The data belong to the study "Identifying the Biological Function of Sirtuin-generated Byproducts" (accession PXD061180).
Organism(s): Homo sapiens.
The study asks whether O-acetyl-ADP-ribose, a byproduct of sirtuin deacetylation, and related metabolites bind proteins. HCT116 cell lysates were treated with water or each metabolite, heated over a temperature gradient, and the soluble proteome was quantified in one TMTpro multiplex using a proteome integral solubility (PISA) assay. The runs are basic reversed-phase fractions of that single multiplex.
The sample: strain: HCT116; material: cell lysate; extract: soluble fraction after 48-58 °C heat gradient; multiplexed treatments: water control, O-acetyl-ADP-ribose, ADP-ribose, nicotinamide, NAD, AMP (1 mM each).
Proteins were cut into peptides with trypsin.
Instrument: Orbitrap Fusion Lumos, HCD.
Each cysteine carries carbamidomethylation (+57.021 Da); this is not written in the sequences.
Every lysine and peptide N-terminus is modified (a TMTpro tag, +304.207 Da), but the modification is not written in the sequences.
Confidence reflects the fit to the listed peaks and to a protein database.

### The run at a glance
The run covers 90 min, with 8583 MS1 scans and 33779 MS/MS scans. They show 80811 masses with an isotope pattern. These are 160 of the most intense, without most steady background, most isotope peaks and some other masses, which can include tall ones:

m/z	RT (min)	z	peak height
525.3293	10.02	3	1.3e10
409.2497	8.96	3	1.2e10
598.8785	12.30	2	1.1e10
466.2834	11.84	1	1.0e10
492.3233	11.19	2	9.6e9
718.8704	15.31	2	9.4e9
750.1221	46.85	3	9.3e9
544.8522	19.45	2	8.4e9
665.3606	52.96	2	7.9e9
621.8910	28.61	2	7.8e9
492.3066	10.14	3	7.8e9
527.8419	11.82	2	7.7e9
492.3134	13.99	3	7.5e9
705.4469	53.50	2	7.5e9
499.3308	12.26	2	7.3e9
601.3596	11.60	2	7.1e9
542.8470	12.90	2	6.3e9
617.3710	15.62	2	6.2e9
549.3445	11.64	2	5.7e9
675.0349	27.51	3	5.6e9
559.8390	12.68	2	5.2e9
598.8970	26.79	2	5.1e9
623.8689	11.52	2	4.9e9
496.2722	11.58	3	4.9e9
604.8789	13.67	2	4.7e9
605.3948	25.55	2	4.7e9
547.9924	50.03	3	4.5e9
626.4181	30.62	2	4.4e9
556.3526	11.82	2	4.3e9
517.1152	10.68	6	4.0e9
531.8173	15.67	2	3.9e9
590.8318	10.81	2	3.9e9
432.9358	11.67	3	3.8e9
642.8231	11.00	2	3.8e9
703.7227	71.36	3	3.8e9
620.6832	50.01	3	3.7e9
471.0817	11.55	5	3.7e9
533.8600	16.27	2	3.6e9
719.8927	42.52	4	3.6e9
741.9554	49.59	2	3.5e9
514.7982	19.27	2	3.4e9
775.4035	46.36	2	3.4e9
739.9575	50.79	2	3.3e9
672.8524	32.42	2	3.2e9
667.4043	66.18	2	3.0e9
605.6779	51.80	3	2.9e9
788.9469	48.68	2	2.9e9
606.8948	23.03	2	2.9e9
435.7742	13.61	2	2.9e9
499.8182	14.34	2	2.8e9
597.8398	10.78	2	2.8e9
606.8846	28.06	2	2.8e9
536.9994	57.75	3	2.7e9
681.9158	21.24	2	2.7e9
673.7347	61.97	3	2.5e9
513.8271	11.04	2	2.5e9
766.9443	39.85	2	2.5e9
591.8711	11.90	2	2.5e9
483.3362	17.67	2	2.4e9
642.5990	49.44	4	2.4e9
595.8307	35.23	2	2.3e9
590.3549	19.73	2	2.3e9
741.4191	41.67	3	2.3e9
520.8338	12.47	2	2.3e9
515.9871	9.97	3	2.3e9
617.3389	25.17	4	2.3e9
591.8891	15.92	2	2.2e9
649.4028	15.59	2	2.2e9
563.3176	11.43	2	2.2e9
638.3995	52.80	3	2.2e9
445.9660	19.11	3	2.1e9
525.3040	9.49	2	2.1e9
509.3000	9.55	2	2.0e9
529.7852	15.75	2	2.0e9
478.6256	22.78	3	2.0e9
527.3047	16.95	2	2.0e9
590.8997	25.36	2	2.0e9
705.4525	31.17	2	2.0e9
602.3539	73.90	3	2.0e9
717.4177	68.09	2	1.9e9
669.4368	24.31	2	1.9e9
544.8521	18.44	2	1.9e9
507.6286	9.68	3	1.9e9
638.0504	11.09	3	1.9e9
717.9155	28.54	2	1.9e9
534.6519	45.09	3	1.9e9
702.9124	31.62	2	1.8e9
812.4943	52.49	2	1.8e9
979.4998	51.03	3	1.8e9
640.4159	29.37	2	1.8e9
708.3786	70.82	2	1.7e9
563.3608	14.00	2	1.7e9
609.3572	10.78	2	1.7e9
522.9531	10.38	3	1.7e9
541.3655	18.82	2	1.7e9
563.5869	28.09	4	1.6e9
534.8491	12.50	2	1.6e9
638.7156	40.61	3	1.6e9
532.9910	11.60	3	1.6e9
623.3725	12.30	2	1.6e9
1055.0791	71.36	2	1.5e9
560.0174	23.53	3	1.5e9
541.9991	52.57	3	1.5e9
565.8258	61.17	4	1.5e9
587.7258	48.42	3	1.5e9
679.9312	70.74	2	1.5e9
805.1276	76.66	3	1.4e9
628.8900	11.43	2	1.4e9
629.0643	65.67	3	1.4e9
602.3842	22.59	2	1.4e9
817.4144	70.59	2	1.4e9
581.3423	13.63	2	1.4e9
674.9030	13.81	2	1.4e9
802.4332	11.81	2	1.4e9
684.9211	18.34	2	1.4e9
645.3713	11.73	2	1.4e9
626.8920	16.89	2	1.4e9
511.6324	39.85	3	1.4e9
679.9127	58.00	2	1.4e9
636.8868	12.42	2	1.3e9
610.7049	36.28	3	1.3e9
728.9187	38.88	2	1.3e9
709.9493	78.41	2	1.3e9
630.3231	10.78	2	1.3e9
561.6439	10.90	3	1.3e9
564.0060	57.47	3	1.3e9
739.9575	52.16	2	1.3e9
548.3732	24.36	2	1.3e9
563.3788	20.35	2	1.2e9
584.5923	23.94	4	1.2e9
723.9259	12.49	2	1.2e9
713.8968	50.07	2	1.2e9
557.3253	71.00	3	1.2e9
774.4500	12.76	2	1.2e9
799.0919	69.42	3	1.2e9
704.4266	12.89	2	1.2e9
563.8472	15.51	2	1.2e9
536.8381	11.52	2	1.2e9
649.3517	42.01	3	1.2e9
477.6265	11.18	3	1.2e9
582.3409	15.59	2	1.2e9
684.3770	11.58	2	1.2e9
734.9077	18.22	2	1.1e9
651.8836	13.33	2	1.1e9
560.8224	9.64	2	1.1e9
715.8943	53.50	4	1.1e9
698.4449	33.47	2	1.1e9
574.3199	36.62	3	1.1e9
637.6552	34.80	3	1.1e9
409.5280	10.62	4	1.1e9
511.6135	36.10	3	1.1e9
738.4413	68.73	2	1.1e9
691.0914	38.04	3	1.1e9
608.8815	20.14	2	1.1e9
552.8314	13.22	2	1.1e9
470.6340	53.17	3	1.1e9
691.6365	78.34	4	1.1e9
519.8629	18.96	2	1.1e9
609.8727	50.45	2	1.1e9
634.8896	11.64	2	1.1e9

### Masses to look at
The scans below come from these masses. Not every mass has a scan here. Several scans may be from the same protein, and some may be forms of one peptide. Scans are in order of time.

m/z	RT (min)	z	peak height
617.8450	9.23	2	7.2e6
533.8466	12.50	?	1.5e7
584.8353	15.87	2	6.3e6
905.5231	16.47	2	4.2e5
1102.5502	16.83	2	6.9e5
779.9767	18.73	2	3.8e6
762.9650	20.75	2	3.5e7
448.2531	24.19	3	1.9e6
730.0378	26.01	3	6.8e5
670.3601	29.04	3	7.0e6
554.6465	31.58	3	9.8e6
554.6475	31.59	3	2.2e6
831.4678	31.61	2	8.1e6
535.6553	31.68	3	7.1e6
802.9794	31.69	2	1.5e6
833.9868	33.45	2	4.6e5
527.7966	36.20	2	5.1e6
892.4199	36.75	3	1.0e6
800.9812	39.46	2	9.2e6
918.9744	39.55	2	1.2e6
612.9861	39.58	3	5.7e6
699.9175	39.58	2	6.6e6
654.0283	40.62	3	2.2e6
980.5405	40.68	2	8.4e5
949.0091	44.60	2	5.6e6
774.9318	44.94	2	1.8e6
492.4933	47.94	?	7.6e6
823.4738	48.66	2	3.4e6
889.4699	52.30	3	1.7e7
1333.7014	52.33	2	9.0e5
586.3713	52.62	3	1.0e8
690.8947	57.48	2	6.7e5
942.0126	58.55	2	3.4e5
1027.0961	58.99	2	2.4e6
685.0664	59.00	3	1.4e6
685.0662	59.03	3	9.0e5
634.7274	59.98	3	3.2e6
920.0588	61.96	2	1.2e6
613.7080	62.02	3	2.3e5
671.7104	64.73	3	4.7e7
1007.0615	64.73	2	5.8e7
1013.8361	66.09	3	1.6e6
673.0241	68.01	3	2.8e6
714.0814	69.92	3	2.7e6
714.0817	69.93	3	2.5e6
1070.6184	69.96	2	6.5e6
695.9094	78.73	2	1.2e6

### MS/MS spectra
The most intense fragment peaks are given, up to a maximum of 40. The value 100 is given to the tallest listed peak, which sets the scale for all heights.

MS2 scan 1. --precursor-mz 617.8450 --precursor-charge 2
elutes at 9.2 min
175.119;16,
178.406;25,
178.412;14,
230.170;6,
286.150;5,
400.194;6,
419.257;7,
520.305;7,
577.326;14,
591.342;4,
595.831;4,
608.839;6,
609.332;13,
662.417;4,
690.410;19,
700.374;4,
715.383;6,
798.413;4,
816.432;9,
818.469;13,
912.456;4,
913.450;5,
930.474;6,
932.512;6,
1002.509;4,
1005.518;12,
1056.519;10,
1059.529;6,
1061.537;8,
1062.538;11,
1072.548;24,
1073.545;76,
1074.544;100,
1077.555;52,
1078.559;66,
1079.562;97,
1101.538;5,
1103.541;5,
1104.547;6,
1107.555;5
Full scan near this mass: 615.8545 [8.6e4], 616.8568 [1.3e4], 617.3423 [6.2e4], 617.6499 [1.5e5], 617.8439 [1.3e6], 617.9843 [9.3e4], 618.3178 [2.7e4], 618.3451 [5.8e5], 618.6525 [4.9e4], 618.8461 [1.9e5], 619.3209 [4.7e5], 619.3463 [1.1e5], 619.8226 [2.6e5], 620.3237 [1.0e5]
Interpretation: NTGLQNQR
P(correct): 99%
Protein: Prolyl endopeptidase (PREP, P48147)
Peak identities: 175.119 is y1, 286.150 is y2-NH3, 400.194 is y3-NH3, 419.257 is b1, 520.305 is b2, 577.326 is b3, 608.839 is precursor-H2O++, 609.332 is precursor-NH3++, 662.417 is a4, 690.410 is b4, 715.383 is y6, 816.432 is y7, 818.469 is b5, 932.512 is b6

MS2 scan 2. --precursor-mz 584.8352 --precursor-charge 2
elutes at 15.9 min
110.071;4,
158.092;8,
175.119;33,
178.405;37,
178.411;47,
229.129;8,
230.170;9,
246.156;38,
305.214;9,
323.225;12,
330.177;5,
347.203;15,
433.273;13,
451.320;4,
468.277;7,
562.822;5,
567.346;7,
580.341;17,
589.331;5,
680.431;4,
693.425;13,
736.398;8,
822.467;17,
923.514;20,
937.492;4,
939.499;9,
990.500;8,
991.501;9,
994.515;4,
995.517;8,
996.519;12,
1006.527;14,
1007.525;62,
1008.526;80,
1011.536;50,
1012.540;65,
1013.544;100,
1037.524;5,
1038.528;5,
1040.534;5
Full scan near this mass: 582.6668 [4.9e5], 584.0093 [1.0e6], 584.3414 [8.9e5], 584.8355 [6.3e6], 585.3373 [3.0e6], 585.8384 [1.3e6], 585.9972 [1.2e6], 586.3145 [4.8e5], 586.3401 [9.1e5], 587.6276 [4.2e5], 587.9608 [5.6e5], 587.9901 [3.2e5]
Interpretation: QFIETAR
P(correct): 99%
Protein: Exocyst complex component 8 (EXOC8, Q8IYI6)
Peak identities: 158.092 is y1-NH3, 175.119 is y1, 229.129 is y2-NH3, 246.156 is y2, 305.214 is cleaved tag, 330.177 is y3-NH3, 347.203 is y3, 433.273 is b1, 580.341 is b2, 589.331 is y5, 693.425 is b3, 736.398 is y6, 822.467 is b4, 923.514 is b5

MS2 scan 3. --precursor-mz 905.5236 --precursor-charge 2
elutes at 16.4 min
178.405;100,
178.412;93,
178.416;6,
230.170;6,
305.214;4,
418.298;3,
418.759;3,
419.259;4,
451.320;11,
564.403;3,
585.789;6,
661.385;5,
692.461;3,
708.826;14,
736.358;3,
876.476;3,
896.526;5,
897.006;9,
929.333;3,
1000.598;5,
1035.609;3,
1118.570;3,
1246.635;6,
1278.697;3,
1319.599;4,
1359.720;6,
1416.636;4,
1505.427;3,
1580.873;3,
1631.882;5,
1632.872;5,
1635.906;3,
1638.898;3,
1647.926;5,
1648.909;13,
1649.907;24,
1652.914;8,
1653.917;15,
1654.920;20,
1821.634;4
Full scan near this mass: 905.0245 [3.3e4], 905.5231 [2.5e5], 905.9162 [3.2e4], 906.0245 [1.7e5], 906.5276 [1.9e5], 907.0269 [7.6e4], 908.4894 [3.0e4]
Interpretation: NLENTQNQIK
P(correct): 99%
Protein: Uveal autoantigen with coiled-coil domains and ankyrin repeats (UACA, Q9BZF9)
Peak identities: 305.214 is cleaved tag, 419.259 is b1, 451.320 is y1, 564.403 is y2, 661.385 is b3, 692.461 is y3, 876.476 is b5, 897.006 is precursor-NH3++, 1035.609 is y6, 1118.570 is b7, 1246.635 is b8, 1278.697 is y8, 1359.720 is b9

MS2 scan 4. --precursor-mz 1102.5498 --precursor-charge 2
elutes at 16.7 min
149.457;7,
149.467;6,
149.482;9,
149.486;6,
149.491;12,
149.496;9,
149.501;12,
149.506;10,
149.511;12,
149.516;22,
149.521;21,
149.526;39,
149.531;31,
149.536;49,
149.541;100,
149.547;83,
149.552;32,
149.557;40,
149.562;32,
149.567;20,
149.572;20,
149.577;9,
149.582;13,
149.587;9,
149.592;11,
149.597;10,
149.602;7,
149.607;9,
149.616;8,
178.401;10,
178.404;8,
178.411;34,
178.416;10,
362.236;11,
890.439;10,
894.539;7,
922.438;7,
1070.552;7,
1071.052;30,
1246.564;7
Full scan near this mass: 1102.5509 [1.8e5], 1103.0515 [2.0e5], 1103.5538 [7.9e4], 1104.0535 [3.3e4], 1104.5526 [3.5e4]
Interpretation: GPPGPALPATM[Oxidation]NNSSSETR
P(correct): 60%
Protein: Condensin complex subunit 2 (NCAPH, Q15003), if the peptide is right
Peak identities: 362.236 is b1, 894.539 is b7, 1070.552 is precursor-CH4SO++, 1246.564 is y12-CH4SO

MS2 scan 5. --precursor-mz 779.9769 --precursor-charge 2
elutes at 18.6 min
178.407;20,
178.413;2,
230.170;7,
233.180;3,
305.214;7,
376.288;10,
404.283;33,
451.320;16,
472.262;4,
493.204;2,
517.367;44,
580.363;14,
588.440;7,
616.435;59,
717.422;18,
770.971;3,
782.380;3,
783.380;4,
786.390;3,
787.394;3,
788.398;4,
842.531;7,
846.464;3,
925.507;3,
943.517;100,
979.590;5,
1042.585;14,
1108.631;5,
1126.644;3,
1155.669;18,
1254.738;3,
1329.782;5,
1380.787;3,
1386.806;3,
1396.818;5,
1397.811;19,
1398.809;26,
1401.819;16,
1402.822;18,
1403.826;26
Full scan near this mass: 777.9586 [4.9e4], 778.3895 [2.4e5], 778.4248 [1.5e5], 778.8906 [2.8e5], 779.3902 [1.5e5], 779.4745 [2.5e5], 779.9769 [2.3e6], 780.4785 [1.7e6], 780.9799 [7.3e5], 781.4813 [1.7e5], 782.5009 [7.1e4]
Interpretation: VLVPEHEK
P(correct): 99%
Protein: Prolyl endopeptidase (PREP, P48147)
Peak identities: 305.214 is cleaved tag, 376.288 is a1, 404.283 is b1, 451.320 is y1, 472.262 is y5++, 493.204 is internal PEHE, 517.367 is b2, 580.363 is y2, 588.440 is a3, 616.435 is b3, 717.422 is y3, 770.971 is precursor-H2O++, 842.531 is b5, 846.464 is y4, 925.507 is y5-H2O, 943.517 is y5, 979.590 is b6, 1042.585 is y6, 1108.631 is b7, 1155.669 is y7

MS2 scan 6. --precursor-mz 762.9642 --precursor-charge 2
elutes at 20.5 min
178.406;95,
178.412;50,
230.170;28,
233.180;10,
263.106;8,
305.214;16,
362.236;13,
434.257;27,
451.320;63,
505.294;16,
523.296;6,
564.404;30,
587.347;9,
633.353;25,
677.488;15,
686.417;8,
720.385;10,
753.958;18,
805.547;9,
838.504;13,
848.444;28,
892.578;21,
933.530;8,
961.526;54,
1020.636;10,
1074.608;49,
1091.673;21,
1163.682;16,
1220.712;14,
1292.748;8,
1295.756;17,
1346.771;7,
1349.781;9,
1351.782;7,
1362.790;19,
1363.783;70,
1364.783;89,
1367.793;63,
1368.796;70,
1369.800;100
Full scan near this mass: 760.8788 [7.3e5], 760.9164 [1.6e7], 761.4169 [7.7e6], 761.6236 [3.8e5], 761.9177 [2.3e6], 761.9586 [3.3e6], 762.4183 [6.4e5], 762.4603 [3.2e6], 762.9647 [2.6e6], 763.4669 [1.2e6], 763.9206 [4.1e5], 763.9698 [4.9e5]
Interpretation: EAQSQLIK
P(correct): 99%
Protein: DnaJ homolog subfamily C member 3 (DNAJC3, Q13217)
Peak identities: 305.214 is cleaved tag, 434.257 is b1, 451.320 is y1, 505.294 is b2, 564.404 is y2, 633.353 is b3, 677.488 is y3, 720.385 is b4, 753.958 is precursor-H2O++, 805.547 is y4, 848.444 is b5, 892.578 is y5, 933.530 is a6, 961.526 is b6, 1020.636 is y6, 1074.608 is b7, 1091.673 is y7

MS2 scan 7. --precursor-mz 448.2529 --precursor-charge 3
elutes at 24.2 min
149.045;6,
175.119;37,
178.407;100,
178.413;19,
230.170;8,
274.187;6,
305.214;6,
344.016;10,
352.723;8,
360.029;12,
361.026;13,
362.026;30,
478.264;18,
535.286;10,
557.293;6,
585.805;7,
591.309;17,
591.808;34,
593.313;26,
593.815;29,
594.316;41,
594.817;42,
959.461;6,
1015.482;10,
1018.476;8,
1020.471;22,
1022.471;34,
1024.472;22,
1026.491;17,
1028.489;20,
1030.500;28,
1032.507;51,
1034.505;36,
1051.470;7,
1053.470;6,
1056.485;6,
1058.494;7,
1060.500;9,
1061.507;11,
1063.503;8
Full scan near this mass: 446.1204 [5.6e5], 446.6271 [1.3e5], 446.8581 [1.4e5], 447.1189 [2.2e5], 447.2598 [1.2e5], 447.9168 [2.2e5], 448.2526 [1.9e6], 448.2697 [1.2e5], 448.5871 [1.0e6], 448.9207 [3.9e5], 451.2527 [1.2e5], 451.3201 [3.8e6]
Interpretation: unidentified

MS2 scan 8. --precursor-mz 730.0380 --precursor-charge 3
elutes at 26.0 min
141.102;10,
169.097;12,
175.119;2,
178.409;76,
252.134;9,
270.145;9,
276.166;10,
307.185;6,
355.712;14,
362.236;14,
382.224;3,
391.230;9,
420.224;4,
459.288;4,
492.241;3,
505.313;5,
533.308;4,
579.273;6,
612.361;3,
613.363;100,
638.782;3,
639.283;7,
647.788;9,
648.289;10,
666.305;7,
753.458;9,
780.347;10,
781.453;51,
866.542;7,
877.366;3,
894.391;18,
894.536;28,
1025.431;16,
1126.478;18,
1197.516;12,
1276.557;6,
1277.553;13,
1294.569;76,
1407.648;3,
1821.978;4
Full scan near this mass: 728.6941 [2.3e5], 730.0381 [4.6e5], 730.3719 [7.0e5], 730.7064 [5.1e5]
Interpretation: GPPGPALPATMNNSSSETR
P(correct): 99%
Protein: Condensin complex subunit 2 (NCAPH, Q15003)
Peak identities: 141.102 is internal PA-CO, 169.097 is internal PA, 175.119 is y1, 252.134 is internal PPG, 270.145 is internal PAT, 276.166 is y2, 362.236 is b1, 420.224 is internal PPGPA, 459.288 is b2, 492.241 is y4, 533.308 is internal PPGPAL, 579.273 is y5, 613.363 is b4, 638.782 is y12-H2O++, 647.788 is y12++, 648.289 is y6-H2O, 666.305 is y6, 753.458 is a6, 780.347 is y7, 781.453 is b6, 866.542 is a7, 877.366 is y8-NH3, 894.391 is y8, 894.536 is b7, 1025.431 is y9, 1126.478 is y10, 1197.516 is y11, 1276.557 is y12-H2O, 1277.553 is y12-NH3, 1294.569 is y12, 1407.648 is y13

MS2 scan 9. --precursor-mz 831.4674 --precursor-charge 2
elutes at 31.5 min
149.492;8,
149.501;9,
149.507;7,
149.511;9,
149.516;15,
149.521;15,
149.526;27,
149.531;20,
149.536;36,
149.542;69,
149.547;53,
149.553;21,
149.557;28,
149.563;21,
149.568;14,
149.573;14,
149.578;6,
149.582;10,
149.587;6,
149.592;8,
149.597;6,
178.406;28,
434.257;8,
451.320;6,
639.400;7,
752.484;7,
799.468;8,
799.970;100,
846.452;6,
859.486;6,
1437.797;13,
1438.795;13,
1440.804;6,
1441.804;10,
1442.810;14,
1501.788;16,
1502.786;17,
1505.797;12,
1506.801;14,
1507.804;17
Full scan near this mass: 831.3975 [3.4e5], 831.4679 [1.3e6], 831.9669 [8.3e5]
Interpretation: ETLM[Oxidation]DLSTK
P(correct): 90%
Protein: Carbamoyl-phosphate synthase [ammonia], mitochondrial (CPS1, P31327)
Peak identities: 434.257 is b1, 451.320 is y1, 639.400 is y3, 752.484 is y4, 799.468 is precursor-CH4SO++, 846.452 is b5-CH4SO

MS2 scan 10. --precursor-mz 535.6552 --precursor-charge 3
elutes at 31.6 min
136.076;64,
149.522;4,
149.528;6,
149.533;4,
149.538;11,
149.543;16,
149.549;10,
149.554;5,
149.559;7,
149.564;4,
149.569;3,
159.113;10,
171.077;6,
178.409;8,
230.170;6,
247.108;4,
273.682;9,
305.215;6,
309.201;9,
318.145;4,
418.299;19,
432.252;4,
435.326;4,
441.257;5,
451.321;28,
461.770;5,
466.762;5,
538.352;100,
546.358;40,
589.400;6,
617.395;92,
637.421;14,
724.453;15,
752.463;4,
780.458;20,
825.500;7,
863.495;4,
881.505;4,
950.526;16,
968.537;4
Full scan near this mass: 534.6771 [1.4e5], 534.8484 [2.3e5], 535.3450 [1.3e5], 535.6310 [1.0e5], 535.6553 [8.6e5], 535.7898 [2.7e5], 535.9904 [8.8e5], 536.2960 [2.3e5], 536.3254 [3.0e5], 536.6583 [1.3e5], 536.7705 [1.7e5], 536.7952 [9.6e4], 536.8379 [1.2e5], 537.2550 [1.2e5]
Interpretation: LQAYTSVSK
P(correct): 99%
Protein: Nck-associated protein 1 (NCKAP1, Q9Y2A7)
Peak identities: 136.076 is imm. Y, 305.215 is cleaved tag, 418.299 is b1, 451.321 is y1, 538.352 is y2, 546.358 is b2, 589.400 is a3, 617.395 is b3, 637.421 is y3, 724.453 is y4, 752.463 is a4, 780.458 is b4, 825.500 is y5, 863.495 is b5-H2O, 881.505 is b5, 950.526 is b6-H2O, 968.537 is b6

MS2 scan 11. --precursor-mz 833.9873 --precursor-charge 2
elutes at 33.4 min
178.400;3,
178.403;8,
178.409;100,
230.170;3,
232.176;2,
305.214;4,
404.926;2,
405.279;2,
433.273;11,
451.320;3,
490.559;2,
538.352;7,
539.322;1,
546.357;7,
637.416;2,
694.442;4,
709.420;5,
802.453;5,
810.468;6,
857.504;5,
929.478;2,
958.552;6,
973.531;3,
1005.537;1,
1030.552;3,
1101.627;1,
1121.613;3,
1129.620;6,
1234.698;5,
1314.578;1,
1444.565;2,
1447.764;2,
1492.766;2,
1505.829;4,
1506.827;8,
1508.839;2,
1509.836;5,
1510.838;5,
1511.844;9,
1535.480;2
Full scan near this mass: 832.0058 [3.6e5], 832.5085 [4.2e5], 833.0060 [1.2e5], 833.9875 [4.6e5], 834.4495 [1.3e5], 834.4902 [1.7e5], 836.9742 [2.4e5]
Interpretation: QLYTYGVSK
P(correct): 99%
Protein: Breast cancer type 2 susceptibility protein (BRCA2, P51587)
Peak identities: 305.214 is cleaved tag, 405.279 is a1, 433.273 is b1, 451.320 is y1, 538.352 is y2, 546.357 is b2, 637.416 is y3, 694.442 is y4, 709.420 is b3, 810.468 is b4, 857.504 is y5, 958.552 is y6, 973.531 is b5, 1030.552 is b6, 1101.627 is a7, 1121.613 is y7, 1129.620 is b7, 1234.698 is y8

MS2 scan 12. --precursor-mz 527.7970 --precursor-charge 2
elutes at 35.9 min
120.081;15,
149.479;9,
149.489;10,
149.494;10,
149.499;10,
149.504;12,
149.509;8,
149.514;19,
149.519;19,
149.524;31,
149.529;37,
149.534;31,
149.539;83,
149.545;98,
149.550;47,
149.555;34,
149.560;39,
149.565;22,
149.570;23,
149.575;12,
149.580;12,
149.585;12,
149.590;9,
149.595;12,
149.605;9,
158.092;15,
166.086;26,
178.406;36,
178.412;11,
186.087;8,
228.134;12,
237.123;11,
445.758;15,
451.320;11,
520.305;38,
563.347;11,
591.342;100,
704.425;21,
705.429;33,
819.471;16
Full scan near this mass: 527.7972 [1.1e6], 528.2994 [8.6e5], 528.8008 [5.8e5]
Interpretation: SQALNAF
P(correct): 95%
Protein: DnaJ homolog subfamily C member 3 (DNAJC3, Q13217)
Peak identities: 120.081 is imm. F, 166.086 is y1, 237.123 is y2, 520.305 is b2, 563.347 is a3, 591.342 is b3, 704.425 is b4

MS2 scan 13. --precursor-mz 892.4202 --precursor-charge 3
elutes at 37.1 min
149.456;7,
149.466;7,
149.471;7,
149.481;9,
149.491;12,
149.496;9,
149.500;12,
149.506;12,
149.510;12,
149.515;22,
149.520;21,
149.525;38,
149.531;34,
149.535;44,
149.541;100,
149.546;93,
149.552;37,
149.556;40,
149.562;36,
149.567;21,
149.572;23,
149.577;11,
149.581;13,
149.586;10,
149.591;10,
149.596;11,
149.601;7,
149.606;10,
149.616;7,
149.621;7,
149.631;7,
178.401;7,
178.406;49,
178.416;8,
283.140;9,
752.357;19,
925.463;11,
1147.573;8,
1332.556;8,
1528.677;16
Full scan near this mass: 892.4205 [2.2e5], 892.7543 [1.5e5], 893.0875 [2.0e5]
Interpretation: CESAPGQLPVCSCPQGWQGPR
P(correct): 60%
Protein: Neurogenic locus notch homolog protein 3 (NOTCH3, Q9UM47), if the peptide is right
Peak identities: 752.357 is b4, 925.463 is y8, 1147.573 is b8, 1332.556 is y11, 1528.677 is y13

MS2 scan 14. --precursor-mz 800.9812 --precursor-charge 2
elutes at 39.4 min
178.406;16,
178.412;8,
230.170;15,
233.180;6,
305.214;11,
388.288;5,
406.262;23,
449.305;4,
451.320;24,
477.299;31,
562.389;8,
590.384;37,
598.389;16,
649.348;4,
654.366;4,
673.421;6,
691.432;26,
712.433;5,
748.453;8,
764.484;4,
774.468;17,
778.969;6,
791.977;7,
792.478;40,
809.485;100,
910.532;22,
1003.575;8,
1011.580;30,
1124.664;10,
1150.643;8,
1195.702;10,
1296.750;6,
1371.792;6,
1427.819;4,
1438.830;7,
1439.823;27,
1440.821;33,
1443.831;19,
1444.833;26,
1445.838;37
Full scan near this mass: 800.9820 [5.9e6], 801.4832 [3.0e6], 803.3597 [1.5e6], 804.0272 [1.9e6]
Interpretation: TAITTPNFK
P(correct): 99%
Protein: Nucleolar and spindle-associated protein 1 (NUSAP1, Q9BXS6)
Peak identities: 305.214 is cleaved tag, 406.262 is b1, 449.305 is a2, 451.320 is y1, 477.299 is b2, 562.389 is a3, 590.384 is b3, 598.389 is y2, 673.421 is b4-H2O, 691.432 is b4, 712.433 is y3, 764.484 is a5, 774.468 is b5-H2O, 791.977 is precursor-H2O++, 792.478 is b5, 809.485 is y4, 910.532 is y5, 1003.575 is b7, 1011.580 is y6, 1124.664 is y7, 1150.643 is b8, 1195.702 is y8

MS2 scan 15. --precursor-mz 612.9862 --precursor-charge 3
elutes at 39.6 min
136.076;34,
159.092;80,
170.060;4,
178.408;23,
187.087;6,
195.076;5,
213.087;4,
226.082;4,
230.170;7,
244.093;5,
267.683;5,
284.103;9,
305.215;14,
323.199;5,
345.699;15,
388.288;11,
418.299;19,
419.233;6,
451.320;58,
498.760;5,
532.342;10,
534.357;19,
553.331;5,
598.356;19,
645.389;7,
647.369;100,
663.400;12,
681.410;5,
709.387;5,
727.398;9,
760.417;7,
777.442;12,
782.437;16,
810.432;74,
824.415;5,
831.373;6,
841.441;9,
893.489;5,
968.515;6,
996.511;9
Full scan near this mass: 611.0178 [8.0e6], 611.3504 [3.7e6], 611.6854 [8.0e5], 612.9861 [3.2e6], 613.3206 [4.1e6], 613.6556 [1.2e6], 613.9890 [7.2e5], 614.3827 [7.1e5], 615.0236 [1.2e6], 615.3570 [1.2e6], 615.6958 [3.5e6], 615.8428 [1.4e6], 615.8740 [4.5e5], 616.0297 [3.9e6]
Interpretation: LNDYWNEM[Oxidation]K
P(correct): 99%
Protein: MORC family CW-type zinc finger protein 3 (MORC3, Q14149)
Peak identities: 136.076 is imm. Y, 159.092 is imm. W, 226.082 is internal NE-H2O, 244.093 is internal NE, 305.215 is cleaved tag, 418.299 is b1, 451.320 is y1, 532.342 is b2, 534.357 is y2-CH4SO, 598.356 is y2, 647.369 is b3, 663.400 is y3-CH4SO, 709.387 is y3-H2O, 727.398 is y3, 777.442 is y4-CH4SO, 782.437 is a4, 810.432 is b4, 824.415 is y4-NH3, 841.441 is y4, 968.515 is a5, 996.511 is b5

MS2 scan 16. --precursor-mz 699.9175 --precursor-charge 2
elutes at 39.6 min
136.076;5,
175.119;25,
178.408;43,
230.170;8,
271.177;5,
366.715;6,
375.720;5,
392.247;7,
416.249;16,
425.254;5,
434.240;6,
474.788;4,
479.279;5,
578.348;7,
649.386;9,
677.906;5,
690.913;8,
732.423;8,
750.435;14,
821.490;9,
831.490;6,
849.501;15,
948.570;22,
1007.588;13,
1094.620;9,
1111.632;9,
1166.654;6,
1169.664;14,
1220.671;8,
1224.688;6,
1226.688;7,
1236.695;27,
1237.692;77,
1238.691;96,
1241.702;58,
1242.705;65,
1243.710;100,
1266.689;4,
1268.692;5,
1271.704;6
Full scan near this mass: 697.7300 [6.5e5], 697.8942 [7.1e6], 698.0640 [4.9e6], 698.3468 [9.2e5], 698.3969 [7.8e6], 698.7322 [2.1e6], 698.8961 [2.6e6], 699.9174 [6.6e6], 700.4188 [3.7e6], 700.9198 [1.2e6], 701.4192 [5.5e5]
Interpretation: SSVATVVYLR
P(correct): 99%
Protein: Replication protein A 70 kDa DNA-binding subunit (RPA1, P27694)
Peak identities: 136.076 is imm. Y, 175.119 is y1, 271.177 is y2-NH3, 392.247 is b1, 434.240 is y3-NH3, 479.279 is b2, 578.348 is b3, 649.386 is b4, 690.913 is precursor-H2O++, 732.423 is b5-H2O, 750.435 is b5, 821.490 is y7, 831.490 is b6-H2O, 849.501 is b6, 948.570 is b7, 1007.588 is y9, 1111.632 is b8

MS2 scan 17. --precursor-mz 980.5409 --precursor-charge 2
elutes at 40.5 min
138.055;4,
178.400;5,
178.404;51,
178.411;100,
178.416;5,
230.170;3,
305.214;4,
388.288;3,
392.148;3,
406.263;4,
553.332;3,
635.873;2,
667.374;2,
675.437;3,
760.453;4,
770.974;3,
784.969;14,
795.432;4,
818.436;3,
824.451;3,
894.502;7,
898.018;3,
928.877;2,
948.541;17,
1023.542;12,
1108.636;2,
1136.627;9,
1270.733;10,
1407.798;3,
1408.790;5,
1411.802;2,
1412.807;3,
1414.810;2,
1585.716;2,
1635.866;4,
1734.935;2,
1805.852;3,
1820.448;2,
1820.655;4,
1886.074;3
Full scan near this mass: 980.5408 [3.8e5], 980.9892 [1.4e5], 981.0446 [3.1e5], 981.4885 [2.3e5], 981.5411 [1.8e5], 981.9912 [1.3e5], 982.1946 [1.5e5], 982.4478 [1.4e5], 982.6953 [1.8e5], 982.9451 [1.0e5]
Interpretation: TFNQVEIKPEM[Oxidation]
P(correct): 95%
Protein: Small ribosomal subunit protein uS19 (RPS15, P62841)
Peak identities: 305.214 is cleaved tag, 392.148 is y3, 406.263 is b1, 553.332 is b2, 667.374 is b3, 760.453 is y4-CH4SO, 784.969 is b8++, 795.432 is b4, 824.451 is y4, 894.502 is b5, 898.018 is b10++, 948.541 is precursor-CH4SO++, 1023.542 is b6, 1108.636 is a7, 1136.627 is b7

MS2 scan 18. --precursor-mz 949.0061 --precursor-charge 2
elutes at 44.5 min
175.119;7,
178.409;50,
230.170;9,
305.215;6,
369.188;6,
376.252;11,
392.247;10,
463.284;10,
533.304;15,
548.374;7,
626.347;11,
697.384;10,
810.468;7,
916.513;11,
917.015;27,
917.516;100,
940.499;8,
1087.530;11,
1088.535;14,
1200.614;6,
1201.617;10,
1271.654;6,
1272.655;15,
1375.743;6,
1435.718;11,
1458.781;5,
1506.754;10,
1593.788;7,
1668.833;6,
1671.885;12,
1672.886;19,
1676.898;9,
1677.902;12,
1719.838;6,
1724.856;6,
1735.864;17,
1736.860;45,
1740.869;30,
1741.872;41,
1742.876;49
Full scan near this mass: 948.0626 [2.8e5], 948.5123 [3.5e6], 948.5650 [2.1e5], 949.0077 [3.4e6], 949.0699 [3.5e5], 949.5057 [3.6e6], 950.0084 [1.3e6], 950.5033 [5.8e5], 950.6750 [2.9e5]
Interpretation: SAYALGGLGSGICPNR
P(correct): 75%
Protein: Carbamoyl-phosphate synthase [ammonia], mitochondrial (CPS1, P31327), if the peptide is right
Peak identities: 175.119 is y1, 305.215 is cleaved tag, 369.188 is y3-NH3, 392.247 is b1, 463.284 is b2, 626.347 is b3, 697.384 is b4, 810.468 is b5, 1087.530 is y11, 1088.535 is y11 M+1, 1200.614 is y12, 1271.654 is y13

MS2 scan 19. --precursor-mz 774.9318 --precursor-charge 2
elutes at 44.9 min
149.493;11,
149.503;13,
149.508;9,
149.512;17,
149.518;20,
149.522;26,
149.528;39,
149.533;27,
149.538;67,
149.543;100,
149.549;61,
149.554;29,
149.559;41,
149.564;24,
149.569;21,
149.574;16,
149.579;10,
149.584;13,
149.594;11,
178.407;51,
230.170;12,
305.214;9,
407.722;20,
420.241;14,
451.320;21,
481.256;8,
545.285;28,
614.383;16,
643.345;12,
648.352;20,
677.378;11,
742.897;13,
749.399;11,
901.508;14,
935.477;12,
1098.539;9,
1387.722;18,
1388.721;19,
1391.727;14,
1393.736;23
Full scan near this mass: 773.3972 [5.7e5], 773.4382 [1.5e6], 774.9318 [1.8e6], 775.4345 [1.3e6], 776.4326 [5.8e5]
Interpretation: DLDTWYK
P(correct): 90%
Protein: Keratin, type I cytoskeletal 23 (KRT23, Q9C075) (or a close relative), a common contaminant
Peak identities: 305.214 is cleaved tag, 420.241 is b1, 451.320 is y1, 614.383 is y2, 648.352 is b3, 749.399 is b4, 901.508 is y4, 935.477 is b5, 1098.539 is b6

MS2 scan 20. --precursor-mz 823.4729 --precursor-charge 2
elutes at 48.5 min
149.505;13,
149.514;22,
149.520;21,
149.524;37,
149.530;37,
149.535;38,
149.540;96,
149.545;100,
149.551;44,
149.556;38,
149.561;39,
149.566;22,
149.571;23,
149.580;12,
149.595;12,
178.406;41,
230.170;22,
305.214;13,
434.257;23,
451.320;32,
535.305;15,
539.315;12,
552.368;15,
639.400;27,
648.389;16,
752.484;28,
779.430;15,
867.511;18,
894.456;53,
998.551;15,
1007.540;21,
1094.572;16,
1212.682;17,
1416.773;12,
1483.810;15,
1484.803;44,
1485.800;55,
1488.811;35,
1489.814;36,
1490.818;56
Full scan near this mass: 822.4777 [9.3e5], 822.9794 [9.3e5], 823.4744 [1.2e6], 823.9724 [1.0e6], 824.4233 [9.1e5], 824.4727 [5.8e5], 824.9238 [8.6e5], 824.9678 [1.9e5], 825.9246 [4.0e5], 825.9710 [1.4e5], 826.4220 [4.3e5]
Against scan 9, this peptide measures about 15.99 Da lighter. Recurring here: that scan's b1, y1, y3 and y4.
Interpretation: ETLMDLSTK
P(correct): 99%
Protein: Carbamoyl-phosphate synthase [ammonia], mitochondrial (CPS1, P31327)
Peak identities: 305.214 is cleaved tag, 434.257 is b1, 451.320 is y1, 535.305 is b2, 552.368 is y2, 639.400 is y3, 648.389 is b3, 752.484 is y4, 779.430 is b4, 867.511 is y5, 894.456 is b5, 998.551 is y6, 1007.540 is b6, 1094.572 is b7, 1212.682 is y8

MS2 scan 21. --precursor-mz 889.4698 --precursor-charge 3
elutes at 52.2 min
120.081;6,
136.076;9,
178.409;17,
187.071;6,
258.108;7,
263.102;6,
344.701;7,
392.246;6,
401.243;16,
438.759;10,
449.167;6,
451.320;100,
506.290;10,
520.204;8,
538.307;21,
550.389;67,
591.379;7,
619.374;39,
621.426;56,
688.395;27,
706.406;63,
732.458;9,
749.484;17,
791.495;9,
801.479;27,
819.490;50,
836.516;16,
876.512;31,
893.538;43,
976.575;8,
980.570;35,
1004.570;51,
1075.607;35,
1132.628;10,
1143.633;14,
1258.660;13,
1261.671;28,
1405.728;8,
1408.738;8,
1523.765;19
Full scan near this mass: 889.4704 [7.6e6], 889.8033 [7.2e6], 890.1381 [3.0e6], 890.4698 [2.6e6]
Interpretation: SGGLSIGQAGEFDYSGSQAVK
P(correct): 99%
Protein: Carbamoyl-phosphate synthase [ammonia], mitochondrial (CPS1, P31327)
Peak identities: 120.081 is imm. F, 136.076 is imm. Y, 187.071 is internal GE, 258.108 is internal AGE, 263.102 is internal FD, 392.246 is b1, 438.759 is y6-NH3++, 449.167 is internal GEFD, 451.320 is y1, 506.290 is b3, 550.389 is y2, 591.379 is a4, 619.374 is b4, 621.426 is y3, 688.395 is b5-H2O, 706.406 is b5, 732.458 is y4-NH3, 749.484 is y4, 791.495 is a6, 801.479 is b6-H2O, 819.490 is b6, 836.516 is y5, 876.512 is b7, 893.538 is y6, 976.575 is a8, 980.570 is y7, 1004.570 is b8, 1075.607 is b9, 1132.628 is b10, 1143.633 is y8, 1258.660 is y9, 1261.671 is b11, 1405.728 is y10, 1408.738 is b12, 1523.765 is b13

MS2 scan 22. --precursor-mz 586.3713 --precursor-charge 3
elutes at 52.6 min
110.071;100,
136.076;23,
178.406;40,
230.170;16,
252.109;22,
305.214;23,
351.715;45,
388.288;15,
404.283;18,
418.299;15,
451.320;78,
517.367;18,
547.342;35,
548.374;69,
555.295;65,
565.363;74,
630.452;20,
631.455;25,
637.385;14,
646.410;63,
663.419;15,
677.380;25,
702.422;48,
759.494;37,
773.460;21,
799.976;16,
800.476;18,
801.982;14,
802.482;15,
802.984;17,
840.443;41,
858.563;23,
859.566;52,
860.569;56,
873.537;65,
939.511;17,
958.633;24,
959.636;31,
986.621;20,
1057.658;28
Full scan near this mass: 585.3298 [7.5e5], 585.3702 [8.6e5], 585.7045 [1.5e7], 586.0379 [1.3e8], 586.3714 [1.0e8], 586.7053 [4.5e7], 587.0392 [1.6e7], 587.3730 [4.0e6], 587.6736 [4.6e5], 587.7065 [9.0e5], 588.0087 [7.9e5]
Interpretation: unassigned

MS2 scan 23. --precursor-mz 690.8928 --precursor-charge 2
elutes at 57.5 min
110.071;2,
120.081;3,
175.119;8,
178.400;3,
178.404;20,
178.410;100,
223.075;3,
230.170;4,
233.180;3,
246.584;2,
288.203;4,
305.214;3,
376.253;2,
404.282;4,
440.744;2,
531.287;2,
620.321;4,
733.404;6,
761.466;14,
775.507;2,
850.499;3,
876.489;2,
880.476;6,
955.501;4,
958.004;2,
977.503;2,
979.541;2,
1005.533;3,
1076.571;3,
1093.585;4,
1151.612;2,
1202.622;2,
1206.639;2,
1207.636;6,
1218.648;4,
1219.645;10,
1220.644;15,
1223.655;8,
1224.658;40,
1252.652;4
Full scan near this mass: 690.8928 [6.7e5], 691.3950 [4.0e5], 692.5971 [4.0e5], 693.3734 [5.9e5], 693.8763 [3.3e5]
Interpretation: AEDLFVNIR
P(correct): 99%
Protein: Nck-associated protein 1 (NCKAP1, Q9Y2A7)
Peak identities: 120.081 is imm. F, 175.119 is y1, 288.203 is y2, 305.214 is cleaved tag, 376.253 is b1, 620.321 is b3, 733.404 is b4, 761.466 is y6, 876.489 is y7, 880.476 is b5, 979.541 is b6, 1005.533 is y8, 1093.585 is b7

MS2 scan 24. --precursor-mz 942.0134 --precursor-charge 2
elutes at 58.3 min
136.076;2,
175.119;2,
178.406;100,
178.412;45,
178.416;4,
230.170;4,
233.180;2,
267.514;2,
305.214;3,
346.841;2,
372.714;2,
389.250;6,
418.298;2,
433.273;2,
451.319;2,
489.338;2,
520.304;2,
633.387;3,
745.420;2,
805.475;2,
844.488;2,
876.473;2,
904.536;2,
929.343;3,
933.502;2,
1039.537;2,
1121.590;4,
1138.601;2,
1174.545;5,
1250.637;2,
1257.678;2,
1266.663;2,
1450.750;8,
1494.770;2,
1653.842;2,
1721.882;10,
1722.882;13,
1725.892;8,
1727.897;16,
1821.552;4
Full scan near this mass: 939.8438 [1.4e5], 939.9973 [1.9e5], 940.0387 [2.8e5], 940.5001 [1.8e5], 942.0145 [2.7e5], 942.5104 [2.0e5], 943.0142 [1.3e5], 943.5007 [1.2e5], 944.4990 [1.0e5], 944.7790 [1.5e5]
Interpretation: QSIENYVQIDITR
P(correct): 99%
Protein: Nck-associated protein 1 (NCKAP1, Q9Y2A7)
Peak identities: 136.076 is imm. Y, 175.119 is y1, 305.214 is cleaved tag, 389.250 is y3, 433.273 is b1, 520.304 is b2, 633.387 is b3, 745.420 is y6, 844.488 is y7, 876.473 is b5, 933.502 is precursor-NH3++, 1039.537 is b6, 1121.590 is y9, 1138.601 is b7, 1250.637 is y10, 1266.663 is b8, 1450.750 is y12, 1494.770 is b10

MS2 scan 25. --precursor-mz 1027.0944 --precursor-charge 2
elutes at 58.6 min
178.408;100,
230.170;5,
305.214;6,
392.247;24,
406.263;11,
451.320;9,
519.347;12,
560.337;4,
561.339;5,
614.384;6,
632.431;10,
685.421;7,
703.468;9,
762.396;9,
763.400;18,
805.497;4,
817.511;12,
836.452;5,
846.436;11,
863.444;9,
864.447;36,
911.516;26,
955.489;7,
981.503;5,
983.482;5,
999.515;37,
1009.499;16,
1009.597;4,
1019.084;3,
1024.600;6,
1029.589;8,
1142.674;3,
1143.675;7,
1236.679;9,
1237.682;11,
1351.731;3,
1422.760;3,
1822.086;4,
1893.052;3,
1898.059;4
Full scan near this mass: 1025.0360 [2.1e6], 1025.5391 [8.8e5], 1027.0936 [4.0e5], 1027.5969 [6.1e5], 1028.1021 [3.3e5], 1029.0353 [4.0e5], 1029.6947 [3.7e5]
Interpretation: TIIANPDIPEAYK
P(correct): 99%
Protein: Replication protein A 70 kDa DNA-binding subunit (RPA1, P27694)
Peak identities: 305.214 is cleaved tag, 406.263 is b1, 451.320 is y1, 519.347 is b2, 614.384 is y2, 632.431 is b3, 685.421 is y3, 703.468 is b4, 817.511 is b5, 911.516 is y5, 1024.600 is y6, 1029.589 is b7, 1142.674 is b8, 1236.679 is y8, 1237.682 is y8 M+1

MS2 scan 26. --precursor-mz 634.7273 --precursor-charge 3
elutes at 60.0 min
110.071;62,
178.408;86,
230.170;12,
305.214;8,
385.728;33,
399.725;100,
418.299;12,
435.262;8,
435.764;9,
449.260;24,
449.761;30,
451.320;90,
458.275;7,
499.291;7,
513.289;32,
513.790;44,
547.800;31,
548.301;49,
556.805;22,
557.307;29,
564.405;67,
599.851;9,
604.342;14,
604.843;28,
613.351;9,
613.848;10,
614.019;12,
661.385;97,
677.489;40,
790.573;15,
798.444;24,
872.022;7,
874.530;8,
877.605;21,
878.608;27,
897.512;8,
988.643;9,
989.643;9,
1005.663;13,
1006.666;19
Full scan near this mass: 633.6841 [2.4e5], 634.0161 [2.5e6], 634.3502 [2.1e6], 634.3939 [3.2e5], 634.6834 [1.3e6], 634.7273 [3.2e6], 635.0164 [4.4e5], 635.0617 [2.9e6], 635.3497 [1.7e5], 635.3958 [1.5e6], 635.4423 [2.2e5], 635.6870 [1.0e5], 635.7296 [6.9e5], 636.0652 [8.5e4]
Interpretation: IGADHVQSLLLK
P(correct): 99%
Protein: Transcription initiation factor TFIID subunit 6 (TAF6, P49848)
Peak identities: 110.071 is imm. H, 305.214 is cleaved tag, 399.725 is b5++, 418.299 is b1, 449.260 is b6++, 451.320 is y1, 513.289 is b7++, 547.800 is b8-H2O++, 556.805 is b8++, 557.307 is b8++ M+1, 564.405 is y2, 604.342 is b9-H2O++, 613.351 is b9++, 613.848 is b9++ M+1, 661.385 is b4, 677.489 is y3, 790.573 is y4, 798.444 is b5, 877.605 is y5, 897.512 is b6, 988.643 is y6-NH3, 989.643 is y6-NH3 M+1, 1005.663 is y6

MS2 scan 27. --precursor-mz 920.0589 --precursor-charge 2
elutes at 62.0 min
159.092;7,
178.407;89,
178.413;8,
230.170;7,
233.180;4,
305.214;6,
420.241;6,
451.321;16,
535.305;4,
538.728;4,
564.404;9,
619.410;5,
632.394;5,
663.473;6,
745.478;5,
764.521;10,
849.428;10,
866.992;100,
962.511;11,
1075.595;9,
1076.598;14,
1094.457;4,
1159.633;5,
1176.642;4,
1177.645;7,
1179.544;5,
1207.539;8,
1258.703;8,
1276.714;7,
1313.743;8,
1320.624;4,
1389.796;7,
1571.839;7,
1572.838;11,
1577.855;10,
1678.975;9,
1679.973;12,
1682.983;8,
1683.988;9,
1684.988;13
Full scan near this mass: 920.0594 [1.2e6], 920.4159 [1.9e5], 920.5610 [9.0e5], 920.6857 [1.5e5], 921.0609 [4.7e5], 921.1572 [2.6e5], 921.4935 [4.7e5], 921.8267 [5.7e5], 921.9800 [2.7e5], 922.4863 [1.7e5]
Interpretation: TEGQELITVIK
P(correct): 99%
Protein: Interferon gamma receptor 1 (IFNGR1, P15260)
Peak identities: 305.214 is cleaved tag, 451.321 is y1, 535.305 is b2, 564.404 is y2, 663.473 is y3, 764.521 is y4, 849.428 is b5, 962.511 is b6, 1075.595 is b7, 1176.642 is b8

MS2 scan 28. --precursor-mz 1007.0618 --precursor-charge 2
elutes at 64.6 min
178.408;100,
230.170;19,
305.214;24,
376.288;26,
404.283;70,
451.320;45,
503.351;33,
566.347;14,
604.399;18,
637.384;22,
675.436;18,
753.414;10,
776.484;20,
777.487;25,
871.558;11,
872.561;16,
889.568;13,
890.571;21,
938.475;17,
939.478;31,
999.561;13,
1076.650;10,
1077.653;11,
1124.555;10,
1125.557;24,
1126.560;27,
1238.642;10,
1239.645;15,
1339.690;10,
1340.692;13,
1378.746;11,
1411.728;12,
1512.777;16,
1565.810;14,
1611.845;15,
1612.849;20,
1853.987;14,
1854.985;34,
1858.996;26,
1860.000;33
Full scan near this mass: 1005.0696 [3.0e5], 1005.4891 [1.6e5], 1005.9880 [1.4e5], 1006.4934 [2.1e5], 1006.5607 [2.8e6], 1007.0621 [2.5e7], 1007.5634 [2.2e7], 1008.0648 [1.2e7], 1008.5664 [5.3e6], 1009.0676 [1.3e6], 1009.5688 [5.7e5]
Interpretation: VVTATLWGEDADK
P(correct): 99%
Protein: Replication protein A 70 kDa DNA-binding subunit (RPA1, P27694)
Peak identities: 305.214 is cleaved tag, 376.288 is a1, 404.283 is b1, 451.320 is y1, 503.351 is b2, 566.347 is y2, 604.399 is b3, 637.384 is y3, 675.436 is b4, 776.484 is b5, 871.558 is b6-H2O, 889.568 is b6, 938.475 is y6, 1124.555 is y7

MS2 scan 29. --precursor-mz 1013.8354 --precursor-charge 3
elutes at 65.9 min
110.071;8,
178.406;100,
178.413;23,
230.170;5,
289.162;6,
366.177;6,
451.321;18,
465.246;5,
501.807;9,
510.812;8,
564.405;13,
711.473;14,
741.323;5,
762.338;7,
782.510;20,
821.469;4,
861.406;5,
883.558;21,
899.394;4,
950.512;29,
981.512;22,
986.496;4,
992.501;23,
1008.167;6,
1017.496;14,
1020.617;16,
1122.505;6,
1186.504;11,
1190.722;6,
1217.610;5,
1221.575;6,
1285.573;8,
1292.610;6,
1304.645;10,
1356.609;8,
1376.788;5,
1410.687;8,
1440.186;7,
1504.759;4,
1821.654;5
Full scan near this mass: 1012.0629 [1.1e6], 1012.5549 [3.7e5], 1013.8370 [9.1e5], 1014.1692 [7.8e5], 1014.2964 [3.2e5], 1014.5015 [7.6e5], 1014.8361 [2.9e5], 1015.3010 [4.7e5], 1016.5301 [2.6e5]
Interpretation: CEM[Oxidation]ASTGEVACFGEGIHTAFLK
P(correct): 99%
Protein: Carbamoyl-phosphate synthase [ammonia], mitochondrial (CPS1, P31327)
Peak identities: 110.071 is imm. H, 451.321 is y1, 465.246 is b1, 501.807 is y6-H2O++, 510.812 is y6++, 564.405 is y2, 711.473 is y3, 741.323 is b3, 782.510 is y4, 883.558 is y5, 899.394 is b5, 992.501 is precursor-CH4SO+++, 1008.167 is precursor-NH3+++, 1020.617 is y6, 1122.505 is b8-CH4SO, 1186.504 is b8, 1190.722 is y8, 1221.575 is b9-CH4SO, 1285.573 is b9, 1292.610 is b10-CH4SO, 1356.609 is b10, 1376.788 is y10

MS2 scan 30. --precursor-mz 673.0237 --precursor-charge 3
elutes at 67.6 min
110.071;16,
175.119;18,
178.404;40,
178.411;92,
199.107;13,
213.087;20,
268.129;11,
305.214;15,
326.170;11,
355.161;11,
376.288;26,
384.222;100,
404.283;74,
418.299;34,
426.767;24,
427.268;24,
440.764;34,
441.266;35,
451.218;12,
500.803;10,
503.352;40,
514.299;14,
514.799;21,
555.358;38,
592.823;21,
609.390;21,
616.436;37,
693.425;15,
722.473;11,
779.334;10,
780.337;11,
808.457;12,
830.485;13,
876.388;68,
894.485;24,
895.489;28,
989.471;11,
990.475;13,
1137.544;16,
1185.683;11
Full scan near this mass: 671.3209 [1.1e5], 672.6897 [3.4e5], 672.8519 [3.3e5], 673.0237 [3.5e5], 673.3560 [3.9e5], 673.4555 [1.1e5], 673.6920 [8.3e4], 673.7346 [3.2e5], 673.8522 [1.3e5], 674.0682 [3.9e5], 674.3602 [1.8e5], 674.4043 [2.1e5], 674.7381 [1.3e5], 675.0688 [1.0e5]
Interpretation: no confident match

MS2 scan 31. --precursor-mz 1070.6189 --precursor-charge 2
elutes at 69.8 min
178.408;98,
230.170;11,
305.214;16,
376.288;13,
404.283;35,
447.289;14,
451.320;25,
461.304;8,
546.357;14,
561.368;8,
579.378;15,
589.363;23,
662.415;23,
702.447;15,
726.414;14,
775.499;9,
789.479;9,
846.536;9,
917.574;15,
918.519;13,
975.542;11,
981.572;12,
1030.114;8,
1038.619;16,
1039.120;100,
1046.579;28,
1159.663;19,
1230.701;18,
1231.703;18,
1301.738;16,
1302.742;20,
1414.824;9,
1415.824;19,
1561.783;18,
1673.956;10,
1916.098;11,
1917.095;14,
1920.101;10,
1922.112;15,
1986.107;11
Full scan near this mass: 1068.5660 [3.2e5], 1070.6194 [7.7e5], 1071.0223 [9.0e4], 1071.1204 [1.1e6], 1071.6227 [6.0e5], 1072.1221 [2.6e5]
Interpretation: VGQLSEGAIAAIM[Oxidation]QK
P(correct): 99%
Protein: Replication protein A 70 kDa DNA-binding subunit (RPA1, P27694)
Peak identities: 305.214 is cleaved tag, 376.288 is a1, 404.283 is b1, 451.320 is y1, 461.304 is b2, 561.368 is a3, 579.378 is y2, 589.363 is b3, 662.415 is y3-CH4SO, 702.447 is b4, 726.414 is y3, 775.499 is y4-CH4SO, 789.479 is b5, 846.536 is y5-CH4SO, 917.574 is y6-CH4SO, 918.519 is b6, 975.542 is b7, 981.572 is y6, 1038.619 is precursor-CH4SO++, 1046.579 is b8, 1159.663 is b9, 1230.701 is b10, 1231.703 is b10 M+1, 1301.738 is b11, 1302.742 is b11 M+1, 1414.824 is b12

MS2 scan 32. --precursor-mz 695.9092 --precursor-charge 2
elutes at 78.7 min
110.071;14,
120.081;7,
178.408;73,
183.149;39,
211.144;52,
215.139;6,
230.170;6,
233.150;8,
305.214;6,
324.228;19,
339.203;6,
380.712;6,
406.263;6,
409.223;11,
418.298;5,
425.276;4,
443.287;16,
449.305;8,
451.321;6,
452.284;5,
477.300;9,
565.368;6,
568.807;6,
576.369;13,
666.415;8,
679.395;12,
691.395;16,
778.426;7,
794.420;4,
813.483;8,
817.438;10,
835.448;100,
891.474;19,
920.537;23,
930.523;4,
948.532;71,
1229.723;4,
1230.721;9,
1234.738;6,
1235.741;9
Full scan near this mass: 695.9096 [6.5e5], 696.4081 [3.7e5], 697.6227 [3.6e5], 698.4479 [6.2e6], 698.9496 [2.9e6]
Interpretation: TAVDSGIPLLT
P(correct): 99%
Protein: Carbamoyl-phosphate synthase [ammonia], mitochondrial (CPS1, P31327)
Peak identities: 183.149 is internal IP-CO, 211.144 is internal IP, 215.139 is y2-H2O, 233.150 is y2, 305.214 is cleaved tag, 324.228 is internal IPL, 406.263 is b1, 425.276 is y4-H2O, 443.287 is y4, 449.305 is a2, 477.300 is b2, 576.369 is b3, 691.395 is b4, 778.426 is b5, 817.438 is b6-H2O, 835.448 is b6, 920.537 is a7, 930.523 is b7-H2O, 948.532 is b7

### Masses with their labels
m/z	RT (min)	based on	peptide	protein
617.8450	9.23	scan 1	NTGLQNQR	PREP
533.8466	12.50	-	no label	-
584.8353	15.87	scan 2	QFIETAR	EXOC8
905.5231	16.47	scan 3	NLENTQNQIK	UACA
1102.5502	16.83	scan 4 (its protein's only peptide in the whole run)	GPPGPALPATM[Oxidation]NNSSSETR (uncertain)	NCAPH, if the peptide is right (rests on one peptide)
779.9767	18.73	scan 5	VLVPEHEK	PREP
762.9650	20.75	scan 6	EAQSQLIK	DNAJC3
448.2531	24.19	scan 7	no label	-
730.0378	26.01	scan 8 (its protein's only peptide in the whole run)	GPPGPALPATMNNSSSETR	NCAPH (rests on one peptide)
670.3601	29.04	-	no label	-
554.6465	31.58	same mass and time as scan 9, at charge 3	ETLM[Oxidation]DLSTK	CPS1
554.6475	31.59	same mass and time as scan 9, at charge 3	ETLM[Oxidation]DLSTK	CPS1
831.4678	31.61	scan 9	ETLM[Oxidation]DLSTK	CPS1
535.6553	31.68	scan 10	LQAYTSVSK	NCKAP1
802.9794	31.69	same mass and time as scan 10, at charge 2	LQAYTSVSK	NCKAP1
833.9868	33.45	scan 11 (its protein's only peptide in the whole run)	QLYTYGVSK	BRCA2 (rests on one peptide)
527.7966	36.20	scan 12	SQALNAF	DNAJC3
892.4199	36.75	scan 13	CESAPGQLPVCSCPQGWQGPR (uncertain)	NOTCH3, if the peptide is right
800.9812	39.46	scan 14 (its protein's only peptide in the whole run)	TAITTPNFK	NUSAP1 (rests on one peptide)
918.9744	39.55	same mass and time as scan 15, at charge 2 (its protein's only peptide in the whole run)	LNDYWNEM[Oxidation]K	MORC3 (rests on one peptide)
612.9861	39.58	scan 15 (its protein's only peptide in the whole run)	LNDYWNEM[Oxidation]K	MORC3 (rests on one peptide)
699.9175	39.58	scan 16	SSVATVVYLR	RPA1
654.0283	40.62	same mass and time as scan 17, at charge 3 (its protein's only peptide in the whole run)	TFNQVEIKPEM[Oxidation]	RPS15 (rests on one peptide)
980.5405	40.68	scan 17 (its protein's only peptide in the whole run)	TFNQVEIKPEM[Oxidation]	RPS15 (rests on one peptide)
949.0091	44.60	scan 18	SAYALGGLGSGICPNR (uncertain)	CPS1, if the peptide is right
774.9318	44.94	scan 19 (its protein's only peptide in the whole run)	DLDTWYK	KRT23 (or a close relative), a contaminant (rests on one peptide)
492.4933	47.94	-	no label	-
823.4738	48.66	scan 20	ETLMDLSTK	CPS1
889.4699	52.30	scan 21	SGGLSIGQAGEFDYSGSQAVK	CPS1
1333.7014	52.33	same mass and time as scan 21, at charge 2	SGGLSIGQAGEFDYSGSQAVK	CPS1
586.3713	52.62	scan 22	no label	-
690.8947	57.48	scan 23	AEDLFVNIR	NCKAP1
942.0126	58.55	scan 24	QSIENYVQIDITR	NCKAP1
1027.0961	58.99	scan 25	TIIANPDIPEAYK	RPA1
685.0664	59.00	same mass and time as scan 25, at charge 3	TIIANPDIPEAYK	RPA1
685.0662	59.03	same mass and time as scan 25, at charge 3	TIIANPDIPEAYK	RPA1
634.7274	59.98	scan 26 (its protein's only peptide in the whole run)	IGADHVQSLLLK	TAF6 (rests on one peptide)
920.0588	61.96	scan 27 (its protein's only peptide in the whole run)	TEGQELITVIK	IFNGR1 (rests on one peptide)
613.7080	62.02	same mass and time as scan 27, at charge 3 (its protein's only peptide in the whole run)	TEGQELITVIK	IFNGR1 (rests on one peptide)
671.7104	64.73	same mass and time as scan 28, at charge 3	VVTATLWGEDADK	RPA1
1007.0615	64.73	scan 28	VVTATLWGEDADK	RPA1
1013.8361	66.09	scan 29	CEM[Oxidation]ASTGEVACFGEGIHTAFLK	CPS1
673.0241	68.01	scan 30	no label	-
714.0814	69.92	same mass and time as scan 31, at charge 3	VGQLSEGAIAAIM[Oxidation]QK	RPA1
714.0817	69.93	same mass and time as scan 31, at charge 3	VGQLSEGAIAAIM[Oxidation]QK	RPA1
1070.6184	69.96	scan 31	VGQLSEGAIAAIM[Oxidation]QK	RPA1
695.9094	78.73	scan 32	TAVDSGIPLLT	CPS1

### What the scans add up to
- Scans 1 and 5: 2 peptides of Prolyl endopeptidase (PREP, P48147). These scans cover residues 91-98 and 328-335 of its 710 residues.
- Scans 6 and 12: 2 peptides of DnaJ homolog subfamily C member 3 (DNAJC3, Q13217). These scans cover residues 143-150 and 159-165 of its 504 residues.
- Scans 9, 20, 21, 29 and 32: 4 peptides of Carbamoyl-phosphate synthase [ammonia], mitochondrial (CPS1, P31327). These scans cover residues 430-450, 604-612, 1327-1348 and 1455-1465 of its 1500 residues. Scan 18 may belong here too.
- Scans 10, 23 and 24: 3 peptides of Nck-associated protein 1 (NCKAP1, Q9Y2A7). These scans cover residues 307-315, 493-501 and 751-763 of its 1128 residues.
- Scans 16, 25, 28 and 31: 4 peptides of Replication protein A 70 kDa DNA-binding subunit (RPA1, P27694). These scans cover residues 2-16, 355-367, 398-410 and 463-472 of its 616 residues.